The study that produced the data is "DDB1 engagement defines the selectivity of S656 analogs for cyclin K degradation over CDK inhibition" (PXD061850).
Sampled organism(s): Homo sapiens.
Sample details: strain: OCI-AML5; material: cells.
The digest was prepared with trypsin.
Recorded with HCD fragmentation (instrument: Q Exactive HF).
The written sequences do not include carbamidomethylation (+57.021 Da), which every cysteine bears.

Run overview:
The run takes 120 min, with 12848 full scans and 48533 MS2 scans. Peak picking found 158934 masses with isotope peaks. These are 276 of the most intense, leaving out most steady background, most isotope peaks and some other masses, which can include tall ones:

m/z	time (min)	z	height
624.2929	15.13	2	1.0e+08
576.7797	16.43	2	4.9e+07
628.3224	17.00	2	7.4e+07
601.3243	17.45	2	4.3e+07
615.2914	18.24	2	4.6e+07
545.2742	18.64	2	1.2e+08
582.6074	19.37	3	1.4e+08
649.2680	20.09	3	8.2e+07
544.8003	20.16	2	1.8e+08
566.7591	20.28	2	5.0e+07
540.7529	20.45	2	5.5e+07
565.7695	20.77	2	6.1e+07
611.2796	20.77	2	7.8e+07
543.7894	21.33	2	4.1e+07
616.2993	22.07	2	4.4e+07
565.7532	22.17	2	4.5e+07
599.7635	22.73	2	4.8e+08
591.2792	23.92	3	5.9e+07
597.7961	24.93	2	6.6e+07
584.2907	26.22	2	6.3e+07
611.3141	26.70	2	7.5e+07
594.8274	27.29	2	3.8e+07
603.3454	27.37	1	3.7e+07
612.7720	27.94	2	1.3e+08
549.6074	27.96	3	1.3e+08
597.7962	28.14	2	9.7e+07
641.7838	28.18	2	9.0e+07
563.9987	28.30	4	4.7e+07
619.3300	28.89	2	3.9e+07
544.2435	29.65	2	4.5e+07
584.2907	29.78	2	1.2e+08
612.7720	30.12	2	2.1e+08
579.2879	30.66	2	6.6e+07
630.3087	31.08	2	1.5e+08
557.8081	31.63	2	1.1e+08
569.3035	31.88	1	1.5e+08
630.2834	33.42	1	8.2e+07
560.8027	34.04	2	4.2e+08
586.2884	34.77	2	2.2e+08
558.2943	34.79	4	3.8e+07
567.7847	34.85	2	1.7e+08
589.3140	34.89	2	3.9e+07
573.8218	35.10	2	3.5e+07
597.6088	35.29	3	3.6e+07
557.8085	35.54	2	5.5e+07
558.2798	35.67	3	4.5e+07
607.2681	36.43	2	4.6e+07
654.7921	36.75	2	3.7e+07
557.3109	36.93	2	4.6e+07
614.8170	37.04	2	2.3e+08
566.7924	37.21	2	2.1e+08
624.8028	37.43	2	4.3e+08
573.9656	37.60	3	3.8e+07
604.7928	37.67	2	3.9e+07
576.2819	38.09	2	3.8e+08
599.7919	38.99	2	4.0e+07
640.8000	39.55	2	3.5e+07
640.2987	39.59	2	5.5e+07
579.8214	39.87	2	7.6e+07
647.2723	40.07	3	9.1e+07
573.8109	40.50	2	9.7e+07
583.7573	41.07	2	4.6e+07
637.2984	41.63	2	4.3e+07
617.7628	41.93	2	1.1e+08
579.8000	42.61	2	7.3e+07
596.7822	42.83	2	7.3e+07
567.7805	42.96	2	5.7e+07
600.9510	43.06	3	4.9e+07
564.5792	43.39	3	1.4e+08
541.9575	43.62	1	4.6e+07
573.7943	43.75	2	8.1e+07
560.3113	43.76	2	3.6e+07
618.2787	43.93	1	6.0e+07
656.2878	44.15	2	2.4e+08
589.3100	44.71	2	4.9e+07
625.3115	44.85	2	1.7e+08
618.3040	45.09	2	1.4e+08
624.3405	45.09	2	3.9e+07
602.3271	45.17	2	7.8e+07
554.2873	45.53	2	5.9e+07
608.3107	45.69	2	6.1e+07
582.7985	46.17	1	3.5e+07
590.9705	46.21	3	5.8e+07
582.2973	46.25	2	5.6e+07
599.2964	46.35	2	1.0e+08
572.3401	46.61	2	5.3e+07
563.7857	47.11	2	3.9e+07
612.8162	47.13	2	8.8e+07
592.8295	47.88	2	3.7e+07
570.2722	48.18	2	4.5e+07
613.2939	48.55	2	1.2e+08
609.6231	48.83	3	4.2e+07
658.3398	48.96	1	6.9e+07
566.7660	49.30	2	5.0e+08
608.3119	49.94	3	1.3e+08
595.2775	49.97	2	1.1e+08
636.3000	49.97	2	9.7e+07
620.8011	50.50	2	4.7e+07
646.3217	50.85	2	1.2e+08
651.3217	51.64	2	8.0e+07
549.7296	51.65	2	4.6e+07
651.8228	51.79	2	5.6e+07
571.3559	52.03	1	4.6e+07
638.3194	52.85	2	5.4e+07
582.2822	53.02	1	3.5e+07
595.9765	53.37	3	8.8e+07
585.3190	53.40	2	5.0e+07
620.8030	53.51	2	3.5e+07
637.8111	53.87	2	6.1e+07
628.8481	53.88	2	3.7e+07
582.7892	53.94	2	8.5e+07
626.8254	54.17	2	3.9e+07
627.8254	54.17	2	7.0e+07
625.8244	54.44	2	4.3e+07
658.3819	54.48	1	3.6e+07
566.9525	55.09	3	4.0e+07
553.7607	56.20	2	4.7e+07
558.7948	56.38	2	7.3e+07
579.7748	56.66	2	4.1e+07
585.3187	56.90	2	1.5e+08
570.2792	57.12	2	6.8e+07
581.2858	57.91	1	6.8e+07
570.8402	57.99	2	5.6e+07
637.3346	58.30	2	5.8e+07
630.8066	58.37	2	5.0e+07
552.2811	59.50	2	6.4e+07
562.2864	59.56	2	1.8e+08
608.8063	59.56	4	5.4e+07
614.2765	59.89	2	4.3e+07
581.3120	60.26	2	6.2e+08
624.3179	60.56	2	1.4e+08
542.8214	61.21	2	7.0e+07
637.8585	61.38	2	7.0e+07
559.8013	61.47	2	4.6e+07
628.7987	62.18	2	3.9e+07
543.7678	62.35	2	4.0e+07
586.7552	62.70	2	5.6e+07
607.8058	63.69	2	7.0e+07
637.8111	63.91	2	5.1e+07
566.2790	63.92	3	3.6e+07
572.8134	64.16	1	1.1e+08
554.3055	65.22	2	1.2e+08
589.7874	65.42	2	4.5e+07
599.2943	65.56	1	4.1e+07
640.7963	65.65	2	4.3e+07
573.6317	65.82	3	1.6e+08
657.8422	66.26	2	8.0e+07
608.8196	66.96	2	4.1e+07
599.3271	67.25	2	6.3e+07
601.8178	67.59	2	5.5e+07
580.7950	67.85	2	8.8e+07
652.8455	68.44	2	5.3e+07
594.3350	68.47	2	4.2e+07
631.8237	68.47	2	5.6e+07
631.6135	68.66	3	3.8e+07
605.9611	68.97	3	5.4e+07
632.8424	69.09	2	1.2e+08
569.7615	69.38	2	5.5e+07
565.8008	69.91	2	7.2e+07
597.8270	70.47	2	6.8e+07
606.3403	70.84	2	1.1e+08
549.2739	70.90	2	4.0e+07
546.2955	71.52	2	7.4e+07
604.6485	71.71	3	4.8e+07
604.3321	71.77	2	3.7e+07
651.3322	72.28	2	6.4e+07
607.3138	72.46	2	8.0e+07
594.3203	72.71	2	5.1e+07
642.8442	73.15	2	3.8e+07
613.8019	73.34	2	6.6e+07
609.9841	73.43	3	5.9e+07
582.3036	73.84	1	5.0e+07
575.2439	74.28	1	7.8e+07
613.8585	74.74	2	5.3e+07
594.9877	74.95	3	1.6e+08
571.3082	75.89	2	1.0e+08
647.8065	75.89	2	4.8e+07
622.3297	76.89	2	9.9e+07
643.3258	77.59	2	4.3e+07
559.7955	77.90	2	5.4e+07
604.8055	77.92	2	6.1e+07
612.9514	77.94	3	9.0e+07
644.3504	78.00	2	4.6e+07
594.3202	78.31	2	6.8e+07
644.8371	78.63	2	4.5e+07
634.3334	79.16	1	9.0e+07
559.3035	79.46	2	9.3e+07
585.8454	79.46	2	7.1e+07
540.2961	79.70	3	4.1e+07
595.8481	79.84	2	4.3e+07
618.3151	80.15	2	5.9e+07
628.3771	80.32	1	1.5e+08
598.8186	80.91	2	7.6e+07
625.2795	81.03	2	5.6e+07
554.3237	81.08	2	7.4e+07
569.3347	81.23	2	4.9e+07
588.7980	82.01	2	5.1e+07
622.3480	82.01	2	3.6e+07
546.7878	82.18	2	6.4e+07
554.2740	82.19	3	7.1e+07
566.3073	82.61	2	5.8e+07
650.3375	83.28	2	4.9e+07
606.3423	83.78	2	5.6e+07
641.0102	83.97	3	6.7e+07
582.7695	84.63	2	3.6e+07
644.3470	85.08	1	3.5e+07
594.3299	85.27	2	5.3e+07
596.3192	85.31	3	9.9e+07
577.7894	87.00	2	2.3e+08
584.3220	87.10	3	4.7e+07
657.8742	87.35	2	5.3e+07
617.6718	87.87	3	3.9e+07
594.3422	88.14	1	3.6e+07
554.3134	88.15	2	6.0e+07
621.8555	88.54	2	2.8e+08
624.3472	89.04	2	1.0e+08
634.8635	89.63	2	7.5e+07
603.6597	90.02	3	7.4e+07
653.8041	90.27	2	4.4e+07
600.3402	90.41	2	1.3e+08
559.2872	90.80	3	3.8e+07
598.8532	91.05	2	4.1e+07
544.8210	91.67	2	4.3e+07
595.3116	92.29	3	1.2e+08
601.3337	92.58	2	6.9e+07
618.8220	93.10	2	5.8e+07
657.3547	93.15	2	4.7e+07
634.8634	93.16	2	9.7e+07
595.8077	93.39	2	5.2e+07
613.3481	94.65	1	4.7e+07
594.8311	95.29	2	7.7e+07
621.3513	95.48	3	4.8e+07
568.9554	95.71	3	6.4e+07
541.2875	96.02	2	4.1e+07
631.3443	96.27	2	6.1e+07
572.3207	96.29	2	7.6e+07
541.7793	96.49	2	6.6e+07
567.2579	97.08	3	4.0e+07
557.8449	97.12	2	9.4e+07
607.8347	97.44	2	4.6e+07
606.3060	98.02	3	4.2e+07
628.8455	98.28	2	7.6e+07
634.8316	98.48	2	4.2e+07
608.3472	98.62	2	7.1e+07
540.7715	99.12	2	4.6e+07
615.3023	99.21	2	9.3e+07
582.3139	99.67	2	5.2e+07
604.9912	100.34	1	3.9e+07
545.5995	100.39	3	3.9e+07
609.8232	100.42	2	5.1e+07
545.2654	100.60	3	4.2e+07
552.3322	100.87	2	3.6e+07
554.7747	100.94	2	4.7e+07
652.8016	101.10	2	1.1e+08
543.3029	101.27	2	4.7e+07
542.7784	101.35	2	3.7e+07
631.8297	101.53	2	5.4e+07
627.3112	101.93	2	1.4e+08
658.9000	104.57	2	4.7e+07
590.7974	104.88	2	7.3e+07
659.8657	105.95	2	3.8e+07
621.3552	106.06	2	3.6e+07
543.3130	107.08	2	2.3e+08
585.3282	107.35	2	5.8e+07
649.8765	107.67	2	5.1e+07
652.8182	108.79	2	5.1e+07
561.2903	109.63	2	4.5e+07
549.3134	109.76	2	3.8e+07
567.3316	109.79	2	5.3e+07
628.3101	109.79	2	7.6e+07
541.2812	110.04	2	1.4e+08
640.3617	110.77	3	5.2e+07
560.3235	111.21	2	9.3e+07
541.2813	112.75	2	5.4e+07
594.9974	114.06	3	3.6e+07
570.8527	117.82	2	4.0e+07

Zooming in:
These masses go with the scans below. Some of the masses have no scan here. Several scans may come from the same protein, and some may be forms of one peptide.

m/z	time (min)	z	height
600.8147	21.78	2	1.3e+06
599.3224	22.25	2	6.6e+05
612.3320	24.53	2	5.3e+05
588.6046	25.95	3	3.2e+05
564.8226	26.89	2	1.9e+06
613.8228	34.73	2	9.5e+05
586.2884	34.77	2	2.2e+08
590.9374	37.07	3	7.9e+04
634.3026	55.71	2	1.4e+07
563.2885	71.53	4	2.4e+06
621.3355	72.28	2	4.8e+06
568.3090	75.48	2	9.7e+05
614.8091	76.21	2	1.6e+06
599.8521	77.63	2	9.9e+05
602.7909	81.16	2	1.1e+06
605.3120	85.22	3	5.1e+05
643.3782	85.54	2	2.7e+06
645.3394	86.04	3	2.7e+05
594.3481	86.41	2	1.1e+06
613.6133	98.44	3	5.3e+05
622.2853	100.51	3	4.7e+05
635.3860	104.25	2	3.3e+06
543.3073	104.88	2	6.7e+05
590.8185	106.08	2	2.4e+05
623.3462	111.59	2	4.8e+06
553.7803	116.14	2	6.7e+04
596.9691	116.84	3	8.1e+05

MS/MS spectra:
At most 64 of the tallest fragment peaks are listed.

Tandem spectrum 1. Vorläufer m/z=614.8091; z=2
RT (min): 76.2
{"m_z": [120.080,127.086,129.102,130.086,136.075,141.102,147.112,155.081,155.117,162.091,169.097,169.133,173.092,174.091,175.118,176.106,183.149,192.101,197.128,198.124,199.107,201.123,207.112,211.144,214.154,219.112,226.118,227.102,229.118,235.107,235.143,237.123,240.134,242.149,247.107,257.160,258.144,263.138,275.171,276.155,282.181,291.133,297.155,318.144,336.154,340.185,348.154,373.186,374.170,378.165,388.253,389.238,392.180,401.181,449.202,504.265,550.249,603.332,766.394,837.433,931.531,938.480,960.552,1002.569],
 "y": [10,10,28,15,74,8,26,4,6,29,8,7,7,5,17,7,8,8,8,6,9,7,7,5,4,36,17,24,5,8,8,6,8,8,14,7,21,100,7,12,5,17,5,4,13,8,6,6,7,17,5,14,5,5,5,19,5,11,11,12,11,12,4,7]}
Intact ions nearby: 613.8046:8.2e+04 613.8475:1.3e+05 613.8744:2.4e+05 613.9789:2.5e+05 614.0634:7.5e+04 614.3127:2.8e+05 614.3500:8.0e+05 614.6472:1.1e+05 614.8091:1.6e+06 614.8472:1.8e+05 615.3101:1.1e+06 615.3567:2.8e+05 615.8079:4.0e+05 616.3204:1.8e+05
Matches: {"(+26)-TYTAYVDLEK": "85%"}
From: Tyrosine--tRNA ligase, cytoplasmic (YARS1, P54577)
Annotated peaks:
- 147.112: y1
- 276.155: y2
- 389.238: y3
- 504.265: y4
- 603.332: y5
- 766.394: y6
- 837.433: y7
- 938.480: y8
- 291.133: b2
- 392.180: b3
- 129.102: y1-H2O
- 130.086: y1-NH3
- 258.144: y2-H2O
- 374.170: b3-H2O
- 263.138: a2
- 155.081: internal TA-H2O
- 173.092: internal TA
- 201.123: internal DL-CO
- 207.112: internal AY-CO
- 229.118: internal DL
- 235.107: internal AY
- 318.144: internal YTA-H2O
- 336.154: internal YTA
- 378.165: internal YVD
- 449.202: internal AYVD
- 136.075: Y immonium

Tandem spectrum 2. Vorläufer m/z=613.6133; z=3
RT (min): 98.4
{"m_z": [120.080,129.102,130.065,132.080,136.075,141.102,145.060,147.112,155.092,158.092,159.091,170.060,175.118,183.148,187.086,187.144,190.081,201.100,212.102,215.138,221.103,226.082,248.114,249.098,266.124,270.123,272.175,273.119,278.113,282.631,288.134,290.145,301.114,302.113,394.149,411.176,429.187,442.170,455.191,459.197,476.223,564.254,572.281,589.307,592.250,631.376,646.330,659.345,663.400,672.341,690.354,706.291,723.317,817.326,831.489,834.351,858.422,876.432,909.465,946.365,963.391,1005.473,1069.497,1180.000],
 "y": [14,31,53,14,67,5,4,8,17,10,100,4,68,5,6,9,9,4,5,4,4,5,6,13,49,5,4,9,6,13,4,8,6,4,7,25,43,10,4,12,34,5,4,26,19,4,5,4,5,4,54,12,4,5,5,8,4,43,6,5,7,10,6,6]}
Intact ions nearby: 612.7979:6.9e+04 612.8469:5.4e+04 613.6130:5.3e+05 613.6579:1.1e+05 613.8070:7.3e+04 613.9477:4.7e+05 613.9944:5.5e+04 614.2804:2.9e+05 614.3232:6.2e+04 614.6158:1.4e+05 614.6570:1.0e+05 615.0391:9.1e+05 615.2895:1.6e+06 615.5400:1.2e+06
Matches: {"HQYYNQEWTLWDR": "99%"}
From: Ubiquitin-like modifier-activating enzyme 1 (UBA1, P22314)
Annotated peaks:
- 175.118: y1
- 290.145: y2
- 476.223: y3
- 589.307: y4
- 690.354: y5
- 876.432: y6
- 1005.473: y7
- 266.124: b2
- 429.187: b3
- 592.250: b4
- 706.291: b5
- 834.351: b6
- 963.391: b7
- 158.092: y1-NH3
- 273.119: y2-NH3
- 459.197: y3-NH3
- 572.281: y4-NH3
- 672.341: y5-H2O
- 858.422: y6-H2O
- 248.114: b2-H2O
- 249.098: b2-NH3
- 411.176: b3-H2O
- 817.326: b6-NH3
- 946.365: b7-NH3
- 564.254: a4
- 187.144: internal TL-CO
- 215.138: internal TL
- 270.123: internal WT-H2O
- 278.113: internal YN
- 288.134: internal WT
- 302.113: internal WD
- 455.191: internal QYY
- 136.075: Y immonium
- 159.091: W immonium

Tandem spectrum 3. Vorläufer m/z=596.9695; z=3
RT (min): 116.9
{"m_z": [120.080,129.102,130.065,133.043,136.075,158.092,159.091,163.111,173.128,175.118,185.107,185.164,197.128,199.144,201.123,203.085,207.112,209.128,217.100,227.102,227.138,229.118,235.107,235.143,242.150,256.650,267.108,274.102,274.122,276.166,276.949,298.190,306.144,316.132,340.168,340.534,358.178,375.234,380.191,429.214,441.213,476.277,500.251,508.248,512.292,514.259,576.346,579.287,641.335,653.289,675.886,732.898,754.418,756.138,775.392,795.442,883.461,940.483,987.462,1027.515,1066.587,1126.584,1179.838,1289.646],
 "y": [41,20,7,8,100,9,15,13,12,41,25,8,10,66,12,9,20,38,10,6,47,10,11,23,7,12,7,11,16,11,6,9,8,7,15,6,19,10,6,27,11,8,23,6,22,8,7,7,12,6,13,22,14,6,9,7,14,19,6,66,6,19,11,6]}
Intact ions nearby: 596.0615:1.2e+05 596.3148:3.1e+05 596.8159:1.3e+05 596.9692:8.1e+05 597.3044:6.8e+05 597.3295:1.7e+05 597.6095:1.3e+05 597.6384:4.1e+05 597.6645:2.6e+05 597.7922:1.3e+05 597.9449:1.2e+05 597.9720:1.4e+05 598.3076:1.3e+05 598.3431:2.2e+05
Matches: {"(+26)-ISMAAYVSGELEHVTR": "90%"}
From: ATP-dependent 6-phosphofructokinase, liver type (PFKL, P17858)
Annotated peaks:
- 175.118: y1
- 276.166: y2
- 375.234: y3
- 512.292: y4
- 256.650: y4++
- 641.335: y5
- 754.418: y6
- 883.461: y7
- 940.483: y8
- 1027.515: y9
- 514.259: y9++
- 1126.584: y10
- 1289.646: y11
- 227.138: b2
- 358.178: b3
- 429.214: b4
- 500.251: b5
- 158.092: y1-NH3
- 209.128: b2-H2O
- 340.168: b3-H2O
- 199.144: a2
- 173.128: internal VT-CO
- 201.123: internal VT
- 203.085: internal MA
- 207.112: internal AY-CO
- 235.107: internal AY
- 267.108: internal EH
- 274.102: internal SGE
- 274.122: internal MAA
- 306.144: internal AAY
- 380.191: internal LEH
- 136.075: Y immonium

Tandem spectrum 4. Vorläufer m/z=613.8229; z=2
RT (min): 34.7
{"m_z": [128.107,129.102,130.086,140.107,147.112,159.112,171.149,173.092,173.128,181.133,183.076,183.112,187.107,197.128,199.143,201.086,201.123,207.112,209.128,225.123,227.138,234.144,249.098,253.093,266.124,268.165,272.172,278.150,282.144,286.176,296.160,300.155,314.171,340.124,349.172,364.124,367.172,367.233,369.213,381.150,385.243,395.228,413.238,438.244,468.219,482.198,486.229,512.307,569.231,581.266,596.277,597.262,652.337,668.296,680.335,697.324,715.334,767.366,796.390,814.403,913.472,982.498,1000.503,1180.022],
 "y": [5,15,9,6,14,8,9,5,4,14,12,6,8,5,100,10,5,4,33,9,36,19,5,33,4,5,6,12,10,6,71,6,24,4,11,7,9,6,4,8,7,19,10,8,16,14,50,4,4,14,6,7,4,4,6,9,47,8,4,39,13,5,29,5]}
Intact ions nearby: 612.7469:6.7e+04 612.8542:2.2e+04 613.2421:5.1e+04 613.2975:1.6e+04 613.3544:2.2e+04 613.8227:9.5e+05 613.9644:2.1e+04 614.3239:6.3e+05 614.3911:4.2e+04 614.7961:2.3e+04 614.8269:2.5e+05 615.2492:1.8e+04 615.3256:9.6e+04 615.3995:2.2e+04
Matches: {"(+26)-LSSVVTQHDSK": "90%"}
From: Tyrosine--tRNA ligase, cytoplasmic (YARS1, P54577)
Annotated peaks:
- 147.112: y1
- 234.144: y2
- 349.172: y3
- 486.229: y4
- 715.334: y6
- 814.403: y7
- 913.472: y8
- 1000.503: y9
- 140.107: b1
- 227.138: b2
- 314.171: b3
- 413.238: b4
- 512.307: b5
- 129.102: y1-H2O
- 130.086: y1-NH3
- 468.219: y4-H2O
- 596.277: y5-H2O
- 597.262: y5-NH3
- 697.324: y6-H2O
- 796.390: y7-H2O
- 982.498: y9-H2O
- 209.128: b2-H2O
- 296.160: b3-H2O
- 395.228: b4-H2O
- 199.143: a2
- 286.176: a3
- 385.243: a4
- 159.112: internal SV-CO
- 173.128: internal VT-CO
- 183.112: internal VT-H2O
- 187.107: internal SV
- 201.123: internal VT
- 253.093: internal HD
- 266.124: internal QH
- 340.124: internal HDS
- 367.172: internal TQH
- 381.150: internal QHD
- 482.198: internal TQHD

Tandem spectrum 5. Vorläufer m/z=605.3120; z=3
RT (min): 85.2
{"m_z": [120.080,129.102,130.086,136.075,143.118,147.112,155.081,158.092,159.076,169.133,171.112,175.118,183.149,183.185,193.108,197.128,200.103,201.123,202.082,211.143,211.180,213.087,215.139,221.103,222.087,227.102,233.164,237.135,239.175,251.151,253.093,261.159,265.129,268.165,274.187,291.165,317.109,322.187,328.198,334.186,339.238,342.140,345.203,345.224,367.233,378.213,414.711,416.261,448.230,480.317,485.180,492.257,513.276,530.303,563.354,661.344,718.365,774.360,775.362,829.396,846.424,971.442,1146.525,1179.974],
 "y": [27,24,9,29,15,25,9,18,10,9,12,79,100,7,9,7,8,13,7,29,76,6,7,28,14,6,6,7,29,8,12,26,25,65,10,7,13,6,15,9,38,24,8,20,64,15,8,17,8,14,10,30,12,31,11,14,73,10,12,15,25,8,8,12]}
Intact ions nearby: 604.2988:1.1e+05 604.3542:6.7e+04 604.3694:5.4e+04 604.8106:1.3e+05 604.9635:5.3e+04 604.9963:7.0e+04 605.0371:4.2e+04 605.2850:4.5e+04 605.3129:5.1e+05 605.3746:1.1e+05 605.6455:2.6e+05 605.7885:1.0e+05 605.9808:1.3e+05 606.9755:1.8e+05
Matches: {"(+26)-AIGVLTSGGDAQGMNAAVR": "90%"}
From: ATP-dependent 6-phosphofructokinase, liver type (PFKL, P17858) (or a close relative)
Annotated peaks:
- 175.118: y1
- 274.187: y2
- 345.224: y3
- 416.261: y4
- 530.303: y5
- 661.344: y6
- 718.365: y7
- 846.424: y8
- 1146.525: y12
- 211.143: b2
- 268.165: b3
- 367.233: b4
- 480.317: b5
- 158.092: y1-NH3
- 328.198: y3-NH3
- 513.276: y5-NH3
- 829.396: y8-NH3
- 563.354: b6-H2O
- 183.149: a2
- 339.238: a4
- 143.118: internal IG-CO
- 171.112: internal IG
- 197.128: internal LT-H2O
- 200.103: internal AQ
- 202.082: internal SGG
- 215.139: internal LT
- 317.109: internal SGGD

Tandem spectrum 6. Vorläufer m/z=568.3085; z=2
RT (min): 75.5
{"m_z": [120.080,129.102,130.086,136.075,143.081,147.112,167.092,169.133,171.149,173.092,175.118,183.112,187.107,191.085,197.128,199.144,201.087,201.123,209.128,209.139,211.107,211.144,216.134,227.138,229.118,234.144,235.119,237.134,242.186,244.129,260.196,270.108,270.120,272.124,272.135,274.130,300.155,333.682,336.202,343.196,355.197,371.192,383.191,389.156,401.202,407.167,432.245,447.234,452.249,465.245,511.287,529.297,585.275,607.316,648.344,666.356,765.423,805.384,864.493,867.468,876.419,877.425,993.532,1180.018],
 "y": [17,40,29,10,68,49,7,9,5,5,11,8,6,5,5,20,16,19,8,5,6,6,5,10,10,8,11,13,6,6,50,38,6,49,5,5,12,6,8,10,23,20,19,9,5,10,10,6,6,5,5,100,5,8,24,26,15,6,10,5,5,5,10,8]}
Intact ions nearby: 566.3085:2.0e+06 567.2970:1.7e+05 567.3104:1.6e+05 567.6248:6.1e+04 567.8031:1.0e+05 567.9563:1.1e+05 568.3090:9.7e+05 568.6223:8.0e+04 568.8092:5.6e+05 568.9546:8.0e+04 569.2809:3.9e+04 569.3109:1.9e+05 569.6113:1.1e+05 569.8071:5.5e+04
Matches: {"AAEVVHPGDLK": "99%"}
From: Tyrosine--tRNA ligase, cytoplasmic (YARS1, P54577)
Annotated peaks:
- 147.112: y1
- 260.196: y2
- 432.245: y4
- 529.297: y5
- 666.356: y6
- 333.682: y6++
- 765.423: y7
- 864.493: y8
- 993.532: y9
- 143.081: b2
- 272.124: b3
- 371.192: b4
- 607.316: b6
- 876.419: b9
- 129.102: y1-H2O
- 130.086: y1-NH3
- 242.186: y2-H2O
- 511.287: y5-H2O
- 648.344: y6-H2O
- 452.249: b5-H2O
- 244.129: a3
- 343.196: a4
- 171.149: internal VV-CO
- 173.092: internal AE-CO
- 199.144: internal VV
- 201.087: internal AE
- 201.123: internal EV-CO
- 209.139: internal VH-CO
- 211.107: internal EV-H2O
- 229.118: internal EV
- 235.119: internal HP
- 237.134: internal VH
- 270.108: internal PGD
- 300.155: internal AEV
- 336.202: internal VVH
- 383.191: internal PGDL
- 407.167: internal HPGD
- 465.245: internal EVVH
- 877.425: b9 iso1

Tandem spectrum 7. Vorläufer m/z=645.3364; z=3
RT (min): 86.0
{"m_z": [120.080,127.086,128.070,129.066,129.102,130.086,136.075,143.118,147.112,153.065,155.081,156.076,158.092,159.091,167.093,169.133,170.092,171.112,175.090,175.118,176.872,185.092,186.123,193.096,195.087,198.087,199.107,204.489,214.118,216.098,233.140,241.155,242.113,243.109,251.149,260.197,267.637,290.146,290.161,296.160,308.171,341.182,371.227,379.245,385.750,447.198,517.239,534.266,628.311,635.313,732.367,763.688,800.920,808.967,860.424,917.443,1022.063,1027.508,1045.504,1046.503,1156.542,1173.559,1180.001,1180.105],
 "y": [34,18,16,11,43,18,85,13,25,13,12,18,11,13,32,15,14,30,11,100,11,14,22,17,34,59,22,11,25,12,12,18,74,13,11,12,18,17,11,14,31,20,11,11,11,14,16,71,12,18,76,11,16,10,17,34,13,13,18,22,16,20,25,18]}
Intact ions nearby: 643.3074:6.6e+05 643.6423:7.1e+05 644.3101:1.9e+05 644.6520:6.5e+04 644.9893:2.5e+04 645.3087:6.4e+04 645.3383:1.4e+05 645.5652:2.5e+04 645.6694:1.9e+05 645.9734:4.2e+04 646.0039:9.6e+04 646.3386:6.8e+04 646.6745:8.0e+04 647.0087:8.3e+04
Matches: {"(+26)-TNVLGHLQQGGAPTPFDR": "90%"}
From: ATP-dependent 6-phosphofructokinase, liver type (PFKL, P17858)
Annotated peaks:
- 175.118: y1
- 290.146: y2
- 534.266: y4
- 267.637: y4++
- 635.313: y5
- 732.367: y6
- 860.424: y8
- 917.443: y9
- 1045.504: y10
- 1173.559: y11
- 128.070: b1
- 242.113: b2
- 341.182: b3
- 158.092: y1-NH3
- 517.239: y4-NH3
- 1156.542: y11-NH3
- 214.118: a2
- 129.066: internal GA
- 143.118: internal LG-CO
- 167.093: internal GH-CO
- 171.112: internal LG
- 195.087: internal GH
- 199.107: internal PT
- 243.109: internal QGG
- 251.149: internal HL
- 296.160: internal PTP
- 308.171: internal LGH
- 120.080: F immonium
- 1046.503: y10 iso1

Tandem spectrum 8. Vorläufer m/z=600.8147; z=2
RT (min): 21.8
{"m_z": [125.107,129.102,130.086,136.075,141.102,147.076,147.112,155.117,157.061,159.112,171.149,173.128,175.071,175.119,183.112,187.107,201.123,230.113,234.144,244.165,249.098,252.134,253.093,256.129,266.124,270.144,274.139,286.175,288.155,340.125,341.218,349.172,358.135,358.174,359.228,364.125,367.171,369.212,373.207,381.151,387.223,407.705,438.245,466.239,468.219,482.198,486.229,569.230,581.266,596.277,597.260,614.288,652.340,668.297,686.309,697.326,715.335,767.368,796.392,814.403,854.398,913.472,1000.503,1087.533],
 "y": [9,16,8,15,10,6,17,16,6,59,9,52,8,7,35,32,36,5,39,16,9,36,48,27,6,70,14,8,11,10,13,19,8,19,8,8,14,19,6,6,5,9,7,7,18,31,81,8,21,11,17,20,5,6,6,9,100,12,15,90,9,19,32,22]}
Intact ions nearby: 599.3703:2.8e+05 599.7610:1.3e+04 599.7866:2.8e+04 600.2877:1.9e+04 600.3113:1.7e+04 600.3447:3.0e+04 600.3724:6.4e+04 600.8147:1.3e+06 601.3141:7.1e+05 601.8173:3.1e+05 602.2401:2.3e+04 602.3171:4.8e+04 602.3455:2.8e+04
Compared with scan 4, this peptide measures about 26.02 Da lighter. Recurring here: scan 4's y1, y2, y3, y4, y6, y7, y8 and y9. Shifted by that mass: scan 4's b2 to 201.123, b3 to 288.155, b4 to 387.223.
Matches: {"LSSVVTQHDSK": "99%"}
From: Tyrosine--tRNA ligase, cytoplasmic (YARS1, P54577)
Annotated peaks:
- 147.112: y1
- 234.144: y2
- 349.172: y3
- 486.229: y4
- 614.288: y5
- 715.335: y6
- 358.174: y6++
- 814.403: y7
- 407.705: y7++
- 913.472: y8
- 1000.503: y9
- 1087.533: y10
- 201.123: b2
- 288.155: b3
- 387.223: b4
- 129.102: y1-H2O
- 130.086: y1-NH3
- 468.219: y4-H2O
- 596.277: y5-H2O
- 597.260: y5-NH3
- 697.326: y6-H2O
- 796.392: y7-H2O
- 183.112: b2-H2O
- 270.144: b3-H2O
- 369.212: b4-H2O
- 173.128: a2
- 359.228: a4
- 147.076: internal SS-CO
- 157.061: internal SS-H2O
- 159.112: internal SV-CO
- 175.071: internal SS
- 187.107: internal SV
- 230.113: internal TQ
- 253.093: internal HD
- 256.129: internal SSV-H2O
- 266.124: internal QH
- 274.139: internal SSV
- 286.175: internal SVV
- 340.125: internal HDS
- 367.171: internal TQH
- 373.207: internal SSVV
- 381.151: internal QHD
- 466.239: internal VTQH
- 482.198: internal TQHD

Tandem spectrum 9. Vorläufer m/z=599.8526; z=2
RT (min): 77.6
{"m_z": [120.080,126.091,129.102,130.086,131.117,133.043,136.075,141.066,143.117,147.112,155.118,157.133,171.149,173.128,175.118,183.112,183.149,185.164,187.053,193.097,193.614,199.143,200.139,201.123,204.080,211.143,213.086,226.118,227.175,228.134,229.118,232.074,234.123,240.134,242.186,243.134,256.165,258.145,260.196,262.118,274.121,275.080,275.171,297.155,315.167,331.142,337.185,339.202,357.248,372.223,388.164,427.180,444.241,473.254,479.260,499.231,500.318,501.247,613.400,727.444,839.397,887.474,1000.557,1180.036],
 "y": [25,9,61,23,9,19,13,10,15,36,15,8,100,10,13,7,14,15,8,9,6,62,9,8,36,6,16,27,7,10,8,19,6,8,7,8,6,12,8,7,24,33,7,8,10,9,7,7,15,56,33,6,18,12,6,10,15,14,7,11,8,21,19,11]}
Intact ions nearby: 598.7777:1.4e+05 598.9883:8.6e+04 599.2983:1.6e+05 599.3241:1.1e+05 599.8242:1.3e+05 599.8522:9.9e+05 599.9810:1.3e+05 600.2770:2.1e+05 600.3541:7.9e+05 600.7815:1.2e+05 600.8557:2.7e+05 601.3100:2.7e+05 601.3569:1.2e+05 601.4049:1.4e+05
Matches: {"VVLCNLKPQK": "99%"}
From: Tyrosine--tRNA ligase, cytoplasmic (YARS1, P54577)
Annotated peaks:
- 147.112: y1
- 275.171: y2
- 372.223: y3
- 500.318: y4
- 613.400: y5
- 727.444: y6
- 887.474: y7
- 444.241: y7++
- 1000.557: y8
- 199.143: b2
- 129.102: y1-H2O
- 130.086: y1-NH3
- 258.145: y2-NH3
- 171.149: a2
- 388.164: internal LCN
- 501.247: internal LCNL
- 133.043: C(cam) immonium

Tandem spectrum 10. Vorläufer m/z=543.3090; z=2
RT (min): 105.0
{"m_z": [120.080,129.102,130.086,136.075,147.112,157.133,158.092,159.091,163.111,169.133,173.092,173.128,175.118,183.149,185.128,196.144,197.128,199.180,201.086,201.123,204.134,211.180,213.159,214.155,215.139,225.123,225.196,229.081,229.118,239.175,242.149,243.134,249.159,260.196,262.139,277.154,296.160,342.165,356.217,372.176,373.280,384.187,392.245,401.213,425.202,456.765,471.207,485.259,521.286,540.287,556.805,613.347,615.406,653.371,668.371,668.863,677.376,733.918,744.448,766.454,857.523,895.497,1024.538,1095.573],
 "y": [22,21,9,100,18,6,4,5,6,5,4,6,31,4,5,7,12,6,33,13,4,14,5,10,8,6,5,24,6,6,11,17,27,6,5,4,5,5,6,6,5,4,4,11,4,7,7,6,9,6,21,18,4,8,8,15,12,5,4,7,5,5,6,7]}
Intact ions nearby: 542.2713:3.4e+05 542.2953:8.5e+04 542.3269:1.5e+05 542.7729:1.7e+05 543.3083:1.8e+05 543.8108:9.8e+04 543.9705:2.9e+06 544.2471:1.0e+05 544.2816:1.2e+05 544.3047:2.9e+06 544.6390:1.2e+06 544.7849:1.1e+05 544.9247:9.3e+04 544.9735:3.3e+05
Matches: {"(+26)-SDLEIELLK": "85%"}
From: Protein FAM107B (FAM107B, Q9H098)
Annotated peaks:
- 147.112: y1
- 260.196: y2
- 373.280: y3
- 615.406: y5
- 744.448: y6
- 229.081: b2
- 342.165: b3
- 471.207: b4
- 129.102: y1-H2O
- 130.086: y1-NH3
- 201.086: a2

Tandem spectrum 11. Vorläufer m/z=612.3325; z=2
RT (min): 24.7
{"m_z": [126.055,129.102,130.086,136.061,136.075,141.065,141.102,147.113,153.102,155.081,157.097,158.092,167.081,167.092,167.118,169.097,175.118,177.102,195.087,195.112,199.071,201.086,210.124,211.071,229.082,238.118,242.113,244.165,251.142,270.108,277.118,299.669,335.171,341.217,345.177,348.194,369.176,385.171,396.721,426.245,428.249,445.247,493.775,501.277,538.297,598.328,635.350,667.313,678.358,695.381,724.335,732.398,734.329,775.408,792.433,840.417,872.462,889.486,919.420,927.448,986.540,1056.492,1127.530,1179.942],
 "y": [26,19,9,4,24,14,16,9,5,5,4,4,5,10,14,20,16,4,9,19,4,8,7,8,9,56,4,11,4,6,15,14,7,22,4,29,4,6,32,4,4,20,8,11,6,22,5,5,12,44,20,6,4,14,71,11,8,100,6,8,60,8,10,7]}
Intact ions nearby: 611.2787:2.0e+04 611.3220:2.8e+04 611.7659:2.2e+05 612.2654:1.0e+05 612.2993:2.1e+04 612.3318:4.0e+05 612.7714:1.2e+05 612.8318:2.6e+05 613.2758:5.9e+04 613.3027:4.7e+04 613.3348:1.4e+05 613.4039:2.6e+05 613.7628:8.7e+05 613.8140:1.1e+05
Matches: {"(+26)-GGPPPPPPPATGR": "90%"}
From: Actin nucleation-promoting factor WAS (WAS, P42768)
Annotated peaks:
- 175.118: y1
- 501.277: y5
- 598.328: y6
- 299.669: y6++
- 695.381: y7
- 348.194: y7++
- 792.433: y8
- 396.721: y8++
- 889.486: y9
- 445.247: y9++
- 986.540: y10
- 493.775: y10++
- 141.065: b2
- 238.118: b3
- 335.171: b4
- 158.092: y1-NH3
- 678.358: y7-NH3
- 775.408: y8-NH3
- 872.462: y9-NH3
- 210.124: a3
- 141.102: internal PA-CO
- 155.081: internal GP
- 167.118: internal PP-CO
- 169.097: internal PA
- 195.112: internal PP

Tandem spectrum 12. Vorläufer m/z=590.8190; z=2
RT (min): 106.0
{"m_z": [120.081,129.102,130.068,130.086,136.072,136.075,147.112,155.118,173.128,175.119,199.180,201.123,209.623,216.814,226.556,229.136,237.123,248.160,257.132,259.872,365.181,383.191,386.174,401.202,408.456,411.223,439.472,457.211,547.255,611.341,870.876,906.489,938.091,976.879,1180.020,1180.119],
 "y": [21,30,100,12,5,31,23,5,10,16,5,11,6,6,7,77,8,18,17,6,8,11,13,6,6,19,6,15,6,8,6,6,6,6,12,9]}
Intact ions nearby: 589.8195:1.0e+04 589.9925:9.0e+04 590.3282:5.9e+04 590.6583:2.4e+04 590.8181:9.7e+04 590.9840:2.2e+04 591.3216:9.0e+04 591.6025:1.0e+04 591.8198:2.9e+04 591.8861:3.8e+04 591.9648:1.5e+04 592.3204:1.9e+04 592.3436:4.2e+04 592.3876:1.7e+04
Matches: {"(+26)-VMEALSLYTK": "90%"}
From: Signal transducing adapter molecule 1 (STAM, Q92783)
Annotated peaks:
- 147.112: y1
- 248.160: y2
- 411.223: y3
- 611.341: y5
- 257.132: b2
- 386.174: b3
- 457.211: b4
- 129.102: y1-H2O
- 130.086: y1-NH3
- 906.489: y8-H2O
- 229.136: a2
- 173.128: internal LS-CO
- 201.123: internal LS
- 401.202: internal EALS
- 136.075: Y immonium

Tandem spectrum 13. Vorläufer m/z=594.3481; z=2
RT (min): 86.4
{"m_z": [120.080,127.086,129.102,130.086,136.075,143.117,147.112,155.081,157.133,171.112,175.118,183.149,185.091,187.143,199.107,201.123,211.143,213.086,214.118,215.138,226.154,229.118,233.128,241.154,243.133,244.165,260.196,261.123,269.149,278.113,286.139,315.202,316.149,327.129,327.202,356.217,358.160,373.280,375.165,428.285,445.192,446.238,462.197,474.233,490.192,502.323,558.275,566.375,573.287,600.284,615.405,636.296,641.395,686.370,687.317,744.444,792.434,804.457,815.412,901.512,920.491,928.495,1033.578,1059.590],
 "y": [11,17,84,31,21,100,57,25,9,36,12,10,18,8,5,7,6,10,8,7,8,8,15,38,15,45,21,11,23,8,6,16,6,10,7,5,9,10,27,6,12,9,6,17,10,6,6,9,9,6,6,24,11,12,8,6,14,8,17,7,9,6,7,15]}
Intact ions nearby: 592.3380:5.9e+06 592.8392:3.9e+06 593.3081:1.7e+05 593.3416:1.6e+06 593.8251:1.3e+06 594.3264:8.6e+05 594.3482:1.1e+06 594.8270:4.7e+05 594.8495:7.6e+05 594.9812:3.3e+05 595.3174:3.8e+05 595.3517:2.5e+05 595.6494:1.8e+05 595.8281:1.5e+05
Relative to scan 10, the neutral mass is about 102.08 Da heavier. Recurring here: that scan's y1, y2, y3, y5 and y6. Moved by the same mass: scan 10's b4 to 573.287 (b5 here).
Matches: {"KSDLEIELLK": "99%"}
From: Protein FAM107B (FAM107B, Q9H098)
Annotated peaks:
- 147.112: y1
- 260.196: y2
- 373.280: y3
- 502.323: y4
- 615.405: y5
- 744.444: y6
- 1059.590: y9
- 573.287: b5
- 686.370: b6
- 815.412: b7
- 928.495: b8
- 129.102: y1-H2O
- 130.086: y1-NH3
- 199.107: b2-NH3

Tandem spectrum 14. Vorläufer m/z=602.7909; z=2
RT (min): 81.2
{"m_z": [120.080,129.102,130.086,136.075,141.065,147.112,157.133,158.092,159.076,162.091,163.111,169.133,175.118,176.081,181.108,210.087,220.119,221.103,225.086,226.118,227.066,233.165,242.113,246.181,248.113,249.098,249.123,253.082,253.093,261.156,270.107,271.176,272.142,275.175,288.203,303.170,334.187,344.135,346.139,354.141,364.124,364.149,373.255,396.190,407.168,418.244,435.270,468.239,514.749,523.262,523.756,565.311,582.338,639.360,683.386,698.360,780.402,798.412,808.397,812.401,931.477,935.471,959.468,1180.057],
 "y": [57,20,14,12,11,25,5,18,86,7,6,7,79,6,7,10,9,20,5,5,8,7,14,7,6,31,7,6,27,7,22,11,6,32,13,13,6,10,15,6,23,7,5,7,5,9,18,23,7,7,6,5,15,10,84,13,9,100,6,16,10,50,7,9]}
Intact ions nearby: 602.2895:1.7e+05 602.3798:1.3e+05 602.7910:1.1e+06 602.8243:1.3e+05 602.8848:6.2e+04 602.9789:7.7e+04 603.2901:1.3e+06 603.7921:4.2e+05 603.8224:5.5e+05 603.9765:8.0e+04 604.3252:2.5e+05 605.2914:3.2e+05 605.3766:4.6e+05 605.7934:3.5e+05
Matches: {"(+26)-DQHDTFFLR": "90%"}
From: Phenylalanine--tRNA ligase alpha subunit (FARSA, Q9Y285)
Annotated peaks:
- 175.118: y1
- 288.203: y2
- 435.270: y3
- 582.338: y4
- 683.386: y5
- 798.412: y6
- 935.471: y7
- 468.239: y7++
- 270.107: b2
- 407.168: b3
- 158.092: y1-NH3
- 271.176: y2-NH3
- 418.244: y3-NH3
- 565.311: y4-NH3
- 780.402: y6-H2O
- 523.262: y8-H2O++
- 523.756: y8-NH3++
- 253.082: b2-NH3
- 242.113: a2
- 249.123: internal TF
- 253.093: internal HD
- 346.139: internal DTF-H2O
- 354.141: internal HDT
- 364.149: internal DTF
- 396.190: internal TFF
- 120.080: F immonium

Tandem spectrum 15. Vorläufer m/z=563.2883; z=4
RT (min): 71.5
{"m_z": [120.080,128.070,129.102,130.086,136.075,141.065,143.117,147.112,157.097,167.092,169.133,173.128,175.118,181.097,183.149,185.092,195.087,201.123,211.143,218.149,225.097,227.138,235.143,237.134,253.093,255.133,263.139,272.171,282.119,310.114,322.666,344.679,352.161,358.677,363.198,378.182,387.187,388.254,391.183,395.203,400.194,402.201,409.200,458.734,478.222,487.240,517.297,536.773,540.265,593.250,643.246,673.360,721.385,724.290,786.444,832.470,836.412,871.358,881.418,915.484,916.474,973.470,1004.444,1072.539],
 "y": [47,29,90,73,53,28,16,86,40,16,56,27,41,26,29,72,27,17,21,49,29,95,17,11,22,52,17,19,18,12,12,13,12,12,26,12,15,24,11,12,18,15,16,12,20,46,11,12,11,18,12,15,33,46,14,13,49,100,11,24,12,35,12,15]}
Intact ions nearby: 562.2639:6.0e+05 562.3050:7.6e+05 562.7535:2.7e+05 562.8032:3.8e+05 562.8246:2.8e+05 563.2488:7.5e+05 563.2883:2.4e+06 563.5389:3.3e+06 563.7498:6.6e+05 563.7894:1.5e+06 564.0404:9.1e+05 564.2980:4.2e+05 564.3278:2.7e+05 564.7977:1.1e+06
Matches: {"(+26)-TGISHGHTVYVVHDGFEGLAK": "75%"}
From: ATP-dependent 6-phosphofructokinase, liver type (PFKL, P17858), if the peptide is right
Annotated peaks:
- 147.112: y1
- 218.149: y2
- 388.254: y4
- 517.297: y5
- 721.385: y7
- 836.412: y8
- 973.470: y9
- 487.240: y9++
- 1072.539: y10
- 536.773: y10++
- 128.070: b1
- 185.092: b2
- 358.677: b7++
- 409.200: b8++
- 458.734: b9++
- 540.265: b10++
- 129.102: y1-H2O
- 130.086: y1-NH3
- 201.123: y2-NH3
- 400.194: b8-H2O++
- 157.097: a2
- 167.092: internal HG-CO
- 195.087: internal HG
- 225.097: internal SH
- 235.143: internal VY-CO
- 237.134: internal VH
- 253.093: internal HD
- 263.139: internal VY
- 282.119: internal SHG
- 310.114: internal HDG
- 352.161: internal VHD
- 395.203: internal GISH
- 120.080: F immonium
- 136.075: Y immonium

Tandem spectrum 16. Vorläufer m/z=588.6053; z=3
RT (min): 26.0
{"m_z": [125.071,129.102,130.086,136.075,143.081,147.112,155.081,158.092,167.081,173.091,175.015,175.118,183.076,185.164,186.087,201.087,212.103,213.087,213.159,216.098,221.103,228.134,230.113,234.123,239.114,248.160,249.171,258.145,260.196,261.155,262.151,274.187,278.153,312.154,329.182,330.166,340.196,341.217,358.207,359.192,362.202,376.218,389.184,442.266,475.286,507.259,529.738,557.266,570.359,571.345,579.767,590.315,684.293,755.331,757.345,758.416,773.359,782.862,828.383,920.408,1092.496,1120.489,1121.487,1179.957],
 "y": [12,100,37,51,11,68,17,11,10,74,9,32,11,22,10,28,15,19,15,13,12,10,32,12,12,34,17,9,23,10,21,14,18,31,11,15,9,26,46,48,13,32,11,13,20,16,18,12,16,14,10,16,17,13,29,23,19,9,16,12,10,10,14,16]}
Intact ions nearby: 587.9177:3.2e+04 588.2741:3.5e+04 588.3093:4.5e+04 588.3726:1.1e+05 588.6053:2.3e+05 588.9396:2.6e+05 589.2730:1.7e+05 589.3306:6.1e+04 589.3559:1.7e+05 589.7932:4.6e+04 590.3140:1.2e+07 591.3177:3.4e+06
Matches: {"(+26)-SSTSRPDAYEHTQMK": "85%"}
From: B-cell receptor-associated protein 29 (BCAP29, Q9UHQ4)
Annotated peaks:
- 147.112: y1
- 278.153: y2
- 507.259: y4
- 773.359: y6
- 201.087: b2
- 757.345: b7
- 828.383: b8
- 1120.489: b10
- 129.102: y1-H2O
- 130.086: y1-NH3
- 389.184: y3-NH3
- 183.076: b2-H2O
- 173.091: a2
- 1092.496: a10
- 136.075: Y immonium

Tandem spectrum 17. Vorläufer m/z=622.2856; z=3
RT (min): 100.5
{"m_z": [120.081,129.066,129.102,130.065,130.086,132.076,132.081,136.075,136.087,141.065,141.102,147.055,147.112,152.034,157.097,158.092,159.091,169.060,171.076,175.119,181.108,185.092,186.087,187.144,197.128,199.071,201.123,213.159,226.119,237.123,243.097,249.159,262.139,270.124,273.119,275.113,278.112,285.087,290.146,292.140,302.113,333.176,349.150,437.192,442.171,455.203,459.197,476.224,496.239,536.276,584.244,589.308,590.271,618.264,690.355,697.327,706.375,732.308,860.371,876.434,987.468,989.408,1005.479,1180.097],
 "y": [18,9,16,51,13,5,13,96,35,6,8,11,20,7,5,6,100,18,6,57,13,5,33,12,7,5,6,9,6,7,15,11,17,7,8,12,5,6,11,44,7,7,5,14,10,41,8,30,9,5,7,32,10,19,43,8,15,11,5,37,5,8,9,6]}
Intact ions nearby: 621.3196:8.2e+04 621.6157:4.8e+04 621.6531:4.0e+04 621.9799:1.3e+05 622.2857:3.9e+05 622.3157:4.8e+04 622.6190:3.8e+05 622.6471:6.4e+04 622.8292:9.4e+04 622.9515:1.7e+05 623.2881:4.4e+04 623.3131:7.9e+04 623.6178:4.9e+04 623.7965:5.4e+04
Compared with scan 2, this peptide measures about 26.02 Da heavier. The peaks in common include scan 2's y1, y2, y3, y4, y5, y6 and y7. Moved by the same mass: scan 2's b2 to 292.140, b3 to 455.203, b4 to 618.264, b5 to 732.308, b6 to 860.371.
Matches: {"(+26)-HQYYNQEWTLWDR": "85%"}
From: Ubiquitin-like modifier-activating enzyme 1 (UBA1, P22314)
Annotated peaks:
- 175.119: y1
- 290.146: y2
- 476.224: y3
- 589.308: y4
- 690.355: y5
- 876.434: y6
- 1005.479: y7
- 292.140: b2
- 455.203: b3
- 618.264: b4
- 732.308: b5
- 860.371: b6
- 989.408: b7
- 158.092: y1-NH3
- 273.119: y2-NH3
- 459.197: y3-NH3
- 987.468: y7-H2O
- 275.113: b2-NH3
- 437.192: b3-H2O
- 136.087: a1
- 590.271: a4
- 278.112: internal YN
- 302.113: internal WD
- 136.075: Y immonium
- 159.091: W immonium

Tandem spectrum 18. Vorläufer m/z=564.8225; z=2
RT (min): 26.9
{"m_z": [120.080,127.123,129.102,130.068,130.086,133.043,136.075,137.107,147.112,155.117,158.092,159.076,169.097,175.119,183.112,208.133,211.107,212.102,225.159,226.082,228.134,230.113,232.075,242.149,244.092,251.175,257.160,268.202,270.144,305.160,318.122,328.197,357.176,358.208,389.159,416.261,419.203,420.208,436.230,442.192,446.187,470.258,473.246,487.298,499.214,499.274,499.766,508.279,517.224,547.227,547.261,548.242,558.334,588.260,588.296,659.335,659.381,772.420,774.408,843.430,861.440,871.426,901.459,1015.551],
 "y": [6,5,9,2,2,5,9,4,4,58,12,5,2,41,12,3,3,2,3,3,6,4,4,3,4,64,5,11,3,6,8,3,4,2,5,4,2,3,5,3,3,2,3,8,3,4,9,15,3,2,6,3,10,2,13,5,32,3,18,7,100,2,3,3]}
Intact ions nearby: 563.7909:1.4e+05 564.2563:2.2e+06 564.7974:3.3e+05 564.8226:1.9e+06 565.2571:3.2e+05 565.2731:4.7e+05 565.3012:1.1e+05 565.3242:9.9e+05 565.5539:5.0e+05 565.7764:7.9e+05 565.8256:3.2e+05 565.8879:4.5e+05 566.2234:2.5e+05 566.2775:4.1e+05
Matches: unknown

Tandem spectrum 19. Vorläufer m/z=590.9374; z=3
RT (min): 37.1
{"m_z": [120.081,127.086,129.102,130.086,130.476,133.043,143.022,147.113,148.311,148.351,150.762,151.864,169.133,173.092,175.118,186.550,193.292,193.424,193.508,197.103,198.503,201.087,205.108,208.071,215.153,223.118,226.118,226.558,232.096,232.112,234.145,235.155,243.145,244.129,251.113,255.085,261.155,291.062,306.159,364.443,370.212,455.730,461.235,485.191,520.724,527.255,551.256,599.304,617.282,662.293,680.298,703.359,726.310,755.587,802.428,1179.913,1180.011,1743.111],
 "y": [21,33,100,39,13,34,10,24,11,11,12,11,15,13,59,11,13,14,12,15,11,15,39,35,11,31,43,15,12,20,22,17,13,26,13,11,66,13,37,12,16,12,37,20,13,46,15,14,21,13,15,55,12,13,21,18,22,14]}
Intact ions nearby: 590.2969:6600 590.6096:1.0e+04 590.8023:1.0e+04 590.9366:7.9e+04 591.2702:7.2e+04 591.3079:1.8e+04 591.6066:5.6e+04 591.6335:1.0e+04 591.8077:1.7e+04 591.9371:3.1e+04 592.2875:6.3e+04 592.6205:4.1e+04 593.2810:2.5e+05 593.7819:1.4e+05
Matches: {"(+26)-SHGKDEECVLEAENK": "85%"}
From: B-cell receptor-associated protein 29 (BCAP29, Q9UHQ4)
Annotated peaks:
- 147.113: y1
- 261.155: y2
- 461.235: y4
- 703.359: y6
- 802.428: y7
- 251.113: b2
- 551.256: b5
- 680.298: b6
- 485.191: b8++
- 129.102: y1-H2O
- 130.086: y1-NH3
- 243.145: y2-H2O
- 244.129: y2-NH3
- 662.293: b6-H2O
- 223.118: a2
- 133.043: C(cam) immonium

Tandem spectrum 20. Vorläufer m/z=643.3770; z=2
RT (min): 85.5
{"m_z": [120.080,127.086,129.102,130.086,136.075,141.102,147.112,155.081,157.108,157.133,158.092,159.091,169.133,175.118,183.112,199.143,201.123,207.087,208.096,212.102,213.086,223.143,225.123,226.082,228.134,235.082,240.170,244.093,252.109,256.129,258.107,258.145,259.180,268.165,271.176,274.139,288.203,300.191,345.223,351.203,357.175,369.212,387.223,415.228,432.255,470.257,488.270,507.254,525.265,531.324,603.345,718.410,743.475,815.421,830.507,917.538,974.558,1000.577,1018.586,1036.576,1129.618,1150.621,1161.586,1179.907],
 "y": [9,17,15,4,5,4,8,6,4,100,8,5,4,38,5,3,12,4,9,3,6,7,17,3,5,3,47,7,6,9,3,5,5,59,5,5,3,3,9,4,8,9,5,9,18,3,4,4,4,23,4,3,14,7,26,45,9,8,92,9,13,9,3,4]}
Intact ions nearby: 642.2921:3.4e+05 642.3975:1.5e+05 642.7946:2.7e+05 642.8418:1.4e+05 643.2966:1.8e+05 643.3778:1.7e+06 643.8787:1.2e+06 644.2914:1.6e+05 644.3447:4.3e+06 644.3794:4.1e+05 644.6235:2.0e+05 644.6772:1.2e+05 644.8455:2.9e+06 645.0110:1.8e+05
Matches: {"(+26)-LQTSSVLVSGLR": "85%"}
From: Ubiquitin-like modifier-activating enzyme 1 (UBA1, P22314)
Annotated peaks:
- 175.118: y1
- 288.203: y2
- 345.223: y3
- 432.255: y4
- 531.324: y5
- 743.475: y7
- 830.507: y8
- 917.538: y9
- 1018.586: y10
- 268.165: b2
- 369.212: b3
- 157.108: y1-H2O
- 158.092: y1-NH3
- 271.176: y2-NH3
- 415.228: y4-NH3
- 1000.577: y10-H2O
- 1129.618: y11-NH3
- 351.203: b3-H2O
- 525.265: b5-H2O
- 240.170: a2
- 256.129: internal SSV-H2O
- 258.145: internal SGL
- 274.139: internal SSV
- 300.191: internal SVL
- 387.223: internal SSVL

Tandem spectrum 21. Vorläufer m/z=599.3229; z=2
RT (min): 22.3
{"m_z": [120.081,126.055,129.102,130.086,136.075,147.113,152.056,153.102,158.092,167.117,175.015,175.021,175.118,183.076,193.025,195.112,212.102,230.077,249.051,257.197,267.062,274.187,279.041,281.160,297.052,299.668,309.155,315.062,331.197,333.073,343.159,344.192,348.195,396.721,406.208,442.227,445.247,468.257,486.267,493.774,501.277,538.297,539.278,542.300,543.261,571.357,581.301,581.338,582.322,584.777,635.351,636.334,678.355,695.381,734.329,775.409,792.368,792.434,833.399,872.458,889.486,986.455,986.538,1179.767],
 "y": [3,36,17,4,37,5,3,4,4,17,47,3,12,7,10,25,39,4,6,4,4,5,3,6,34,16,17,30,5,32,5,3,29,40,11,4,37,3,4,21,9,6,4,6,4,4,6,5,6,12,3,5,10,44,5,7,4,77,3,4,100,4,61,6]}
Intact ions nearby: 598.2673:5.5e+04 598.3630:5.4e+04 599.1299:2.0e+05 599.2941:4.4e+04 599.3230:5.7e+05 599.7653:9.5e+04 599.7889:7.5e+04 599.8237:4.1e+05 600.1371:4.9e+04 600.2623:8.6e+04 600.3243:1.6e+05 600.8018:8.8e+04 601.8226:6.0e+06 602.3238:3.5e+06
Relative to scan 11, the neutral mass is about 26.02 Da lighter. Recurring here: that scan's y7, y7++, y8, y8++, y9, y9++, y10 and y10++. Shifted by that mass: scan 11's b3 to 212.102, b4 to 309.155.
Matches: {"GGPPPPPPPATGR": "99%"}
From: Actin nucleation-promoting factor WAS (WAS, P42768)
Annotated peaks:
- 175.118: y1
- 501.277: y5
- 299.668: y6++
- 695.381: y7
- 348.195: y7++
- 792.434: y8
- 396.721: y8++
- 889.486: y9
- 445.247: y9++
- 986.538: y10
- 493.774: y10++
- 542.300: y11++
- 212.102: b3
- 309.155: b4
- 406.208: b5
- 158.092: y1-NH3
- 581.301: y6-NH3
- 678.355: y7-NH3
- 775.409: y8-NH3
- 872.458: y9-NH3
- 281.160: a4
- 167.117: internal PP-CO
- 195.112: internal PP
- 486.267: internal PPPPP

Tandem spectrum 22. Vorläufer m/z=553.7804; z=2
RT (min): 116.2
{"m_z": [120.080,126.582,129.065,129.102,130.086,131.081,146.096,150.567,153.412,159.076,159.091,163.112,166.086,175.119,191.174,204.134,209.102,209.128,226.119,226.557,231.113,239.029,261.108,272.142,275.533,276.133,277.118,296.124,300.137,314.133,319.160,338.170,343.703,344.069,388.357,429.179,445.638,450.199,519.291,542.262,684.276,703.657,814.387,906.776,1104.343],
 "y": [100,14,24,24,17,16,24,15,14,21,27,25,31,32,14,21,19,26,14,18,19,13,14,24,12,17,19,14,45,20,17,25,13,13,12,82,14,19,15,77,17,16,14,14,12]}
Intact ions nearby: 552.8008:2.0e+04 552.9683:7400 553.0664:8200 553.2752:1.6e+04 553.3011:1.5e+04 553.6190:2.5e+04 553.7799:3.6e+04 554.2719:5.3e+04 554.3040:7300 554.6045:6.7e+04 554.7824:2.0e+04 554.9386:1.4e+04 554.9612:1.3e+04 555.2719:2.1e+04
Matches: {"(+26)-LCELLSAQF": "90%"}
From: AP-2 complex subunit alpha-2 (AP2A2, O94973)
Annotated peaks:
- 166.086: y1
- 300.137: b2
- 429.179: b3
- 542.262: b4
- 276.133: y2-H2O
- 277.118: y2-NH3
- 272.142: a2
- 120.080: F immonium

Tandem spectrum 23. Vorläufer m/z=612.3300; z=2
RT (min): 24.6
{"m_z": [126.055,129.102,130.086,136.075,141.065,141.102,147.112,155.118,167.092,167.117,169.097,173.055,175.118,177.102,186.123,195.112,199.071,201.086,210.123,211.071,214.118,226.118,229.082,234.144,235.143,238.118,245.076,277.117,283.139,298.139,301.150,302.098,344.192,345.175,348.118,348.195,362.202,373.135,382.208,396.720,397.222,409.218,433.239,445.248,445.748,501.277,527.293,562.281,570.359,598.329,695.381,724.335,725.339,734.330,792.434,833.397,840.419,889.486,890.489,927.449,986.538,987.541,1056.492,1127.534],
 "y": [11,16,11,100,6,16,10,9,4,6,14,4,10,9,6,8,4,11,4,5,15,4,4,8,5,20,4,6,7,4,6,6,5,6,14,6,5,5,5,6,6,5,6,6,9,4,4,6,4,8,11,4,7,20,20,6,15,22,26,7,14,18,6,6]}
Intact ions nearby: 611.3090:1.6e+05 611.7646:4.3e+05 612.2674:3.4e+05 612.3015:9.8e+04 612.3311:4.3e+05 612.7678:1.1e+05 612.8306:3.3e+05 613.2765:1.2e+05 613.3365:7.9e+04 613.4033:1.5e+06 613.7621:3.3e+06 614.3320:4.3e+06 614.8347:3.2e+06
Same precursor as scan 11 and at about the same time. The peaks in common include that scan's y6, y7, y7++, y8, y8++, y9, y9++ and y10.
Matches: {"(+26)-GGPPPPPPPATGR": "85%"}
From: Actin nucleation-promoting factor WAS (WAS, P42768)
Annotated peaks:
- 175.118: y1
- 501.277: y5
- 598.329: y6
- 695.381: y7
- 348.195: y7++
- 792.434: y8
- 396.720: y8++
- 889.486: y9
- 445.248: y9++
- 986.538: y10
- 141.065: b2
- 238.118: b3
- 210.123: a3

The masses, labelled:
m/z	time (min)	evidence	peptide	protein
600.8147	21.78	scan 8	LSSVVTQHDSK	YARS1
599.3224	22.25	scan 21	GGPPPPPPPATGR	WAS
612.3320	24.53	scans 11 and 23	(+26)-GGPPPPPPPATGR	WAS
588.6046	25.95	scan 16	(+26)-SSTSRPDAYEHTQMK	BCAP29
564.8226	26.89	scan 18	unknown	-
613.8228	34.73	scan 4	(+26)-LSSVVTQHDSK	YARS1
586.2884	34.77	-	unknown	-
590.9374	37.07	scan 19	(+26)-SHGKDEECVLEAENK	BCAP29
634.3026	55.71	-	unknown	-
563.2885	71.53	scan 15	(+26)-TGISHGHTVYVVHDGFEGLAK (uncertain)	PFKL, if the peptide is right
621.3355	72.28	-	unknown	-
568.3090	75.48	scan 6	AAEVVHPGDLK	YARS1
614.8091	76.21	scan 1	(+26)-TYTAYVDLEK	YARS1
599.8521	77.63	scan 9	VVLCNLKPQK	YARS1
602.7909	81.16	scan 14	(+26)-DQHDTFFLR	FARSA
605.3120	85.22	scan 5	(+26)-AIGVLTSGGDAQGMNAAVR	PFKL (or a close relative)
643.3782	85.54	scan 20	(+26)-LQTSSVLVSGLR	UBA1
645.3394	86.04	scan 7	(+26)-TNVLGHLQQGGAPTPFDR	PFKL
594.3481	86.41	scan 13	KSDLEIELLK	FAM107B
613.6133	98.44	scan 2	HQYYNQEWTLWDR	UBA1
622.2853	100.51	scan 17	(+26)-HQYYNQEWTLWDR	UBA1
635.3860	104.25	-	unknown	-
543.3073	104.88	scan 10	(+26)-SDLEIELLK	FAM107B
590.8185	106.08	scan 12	(+26)-VMEALSLYTK	STAM
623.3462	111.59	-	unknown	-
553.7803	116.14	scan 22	(+26)-LCELLSAQF	AP2A2
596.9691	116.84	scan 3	(+26)-ISMAAYVSGELEHVTR	PFKL

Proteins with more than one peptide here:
- Scans 1, 4, 6, 8 and 9: 4 peptides of Tyrosine--tRNA ligase, cytoplasmic (YARS1, P54577). These scans cover residues 136-146, 288-297, 300-310 and 421-430 of its 528 residues.
- Scans 2, 17 and 20: 2 peptides of Ubiquitin-like modifier-activating enzyme 1 (UBA1, P22314). These scans cover residues 70-81 and 945-957 of its 1058 residues.
- Scans 3, 5 and 7: 3 peptides of ATP-dependent 6-phosphofructokinase, liver type (PFKL, P17858). These scans cover residues 17-35, 655-672 and 756-771 of its 780 residues. 1 of the peptides could also come from a close relative. Scan 15 may belong here too.
- Scans 10 and 13: 2 peptides of Protein FAM107B (FAM107B, Q9H098). These scans cover residues 77-86 of its 131 residues.
- Scans 16 and 19: 2 peptides of B-cell receptor-associated protein 29 (BCAP29, Q9UHQ4). These scans cover residues 82-96 and 164-178 of its 241 residues.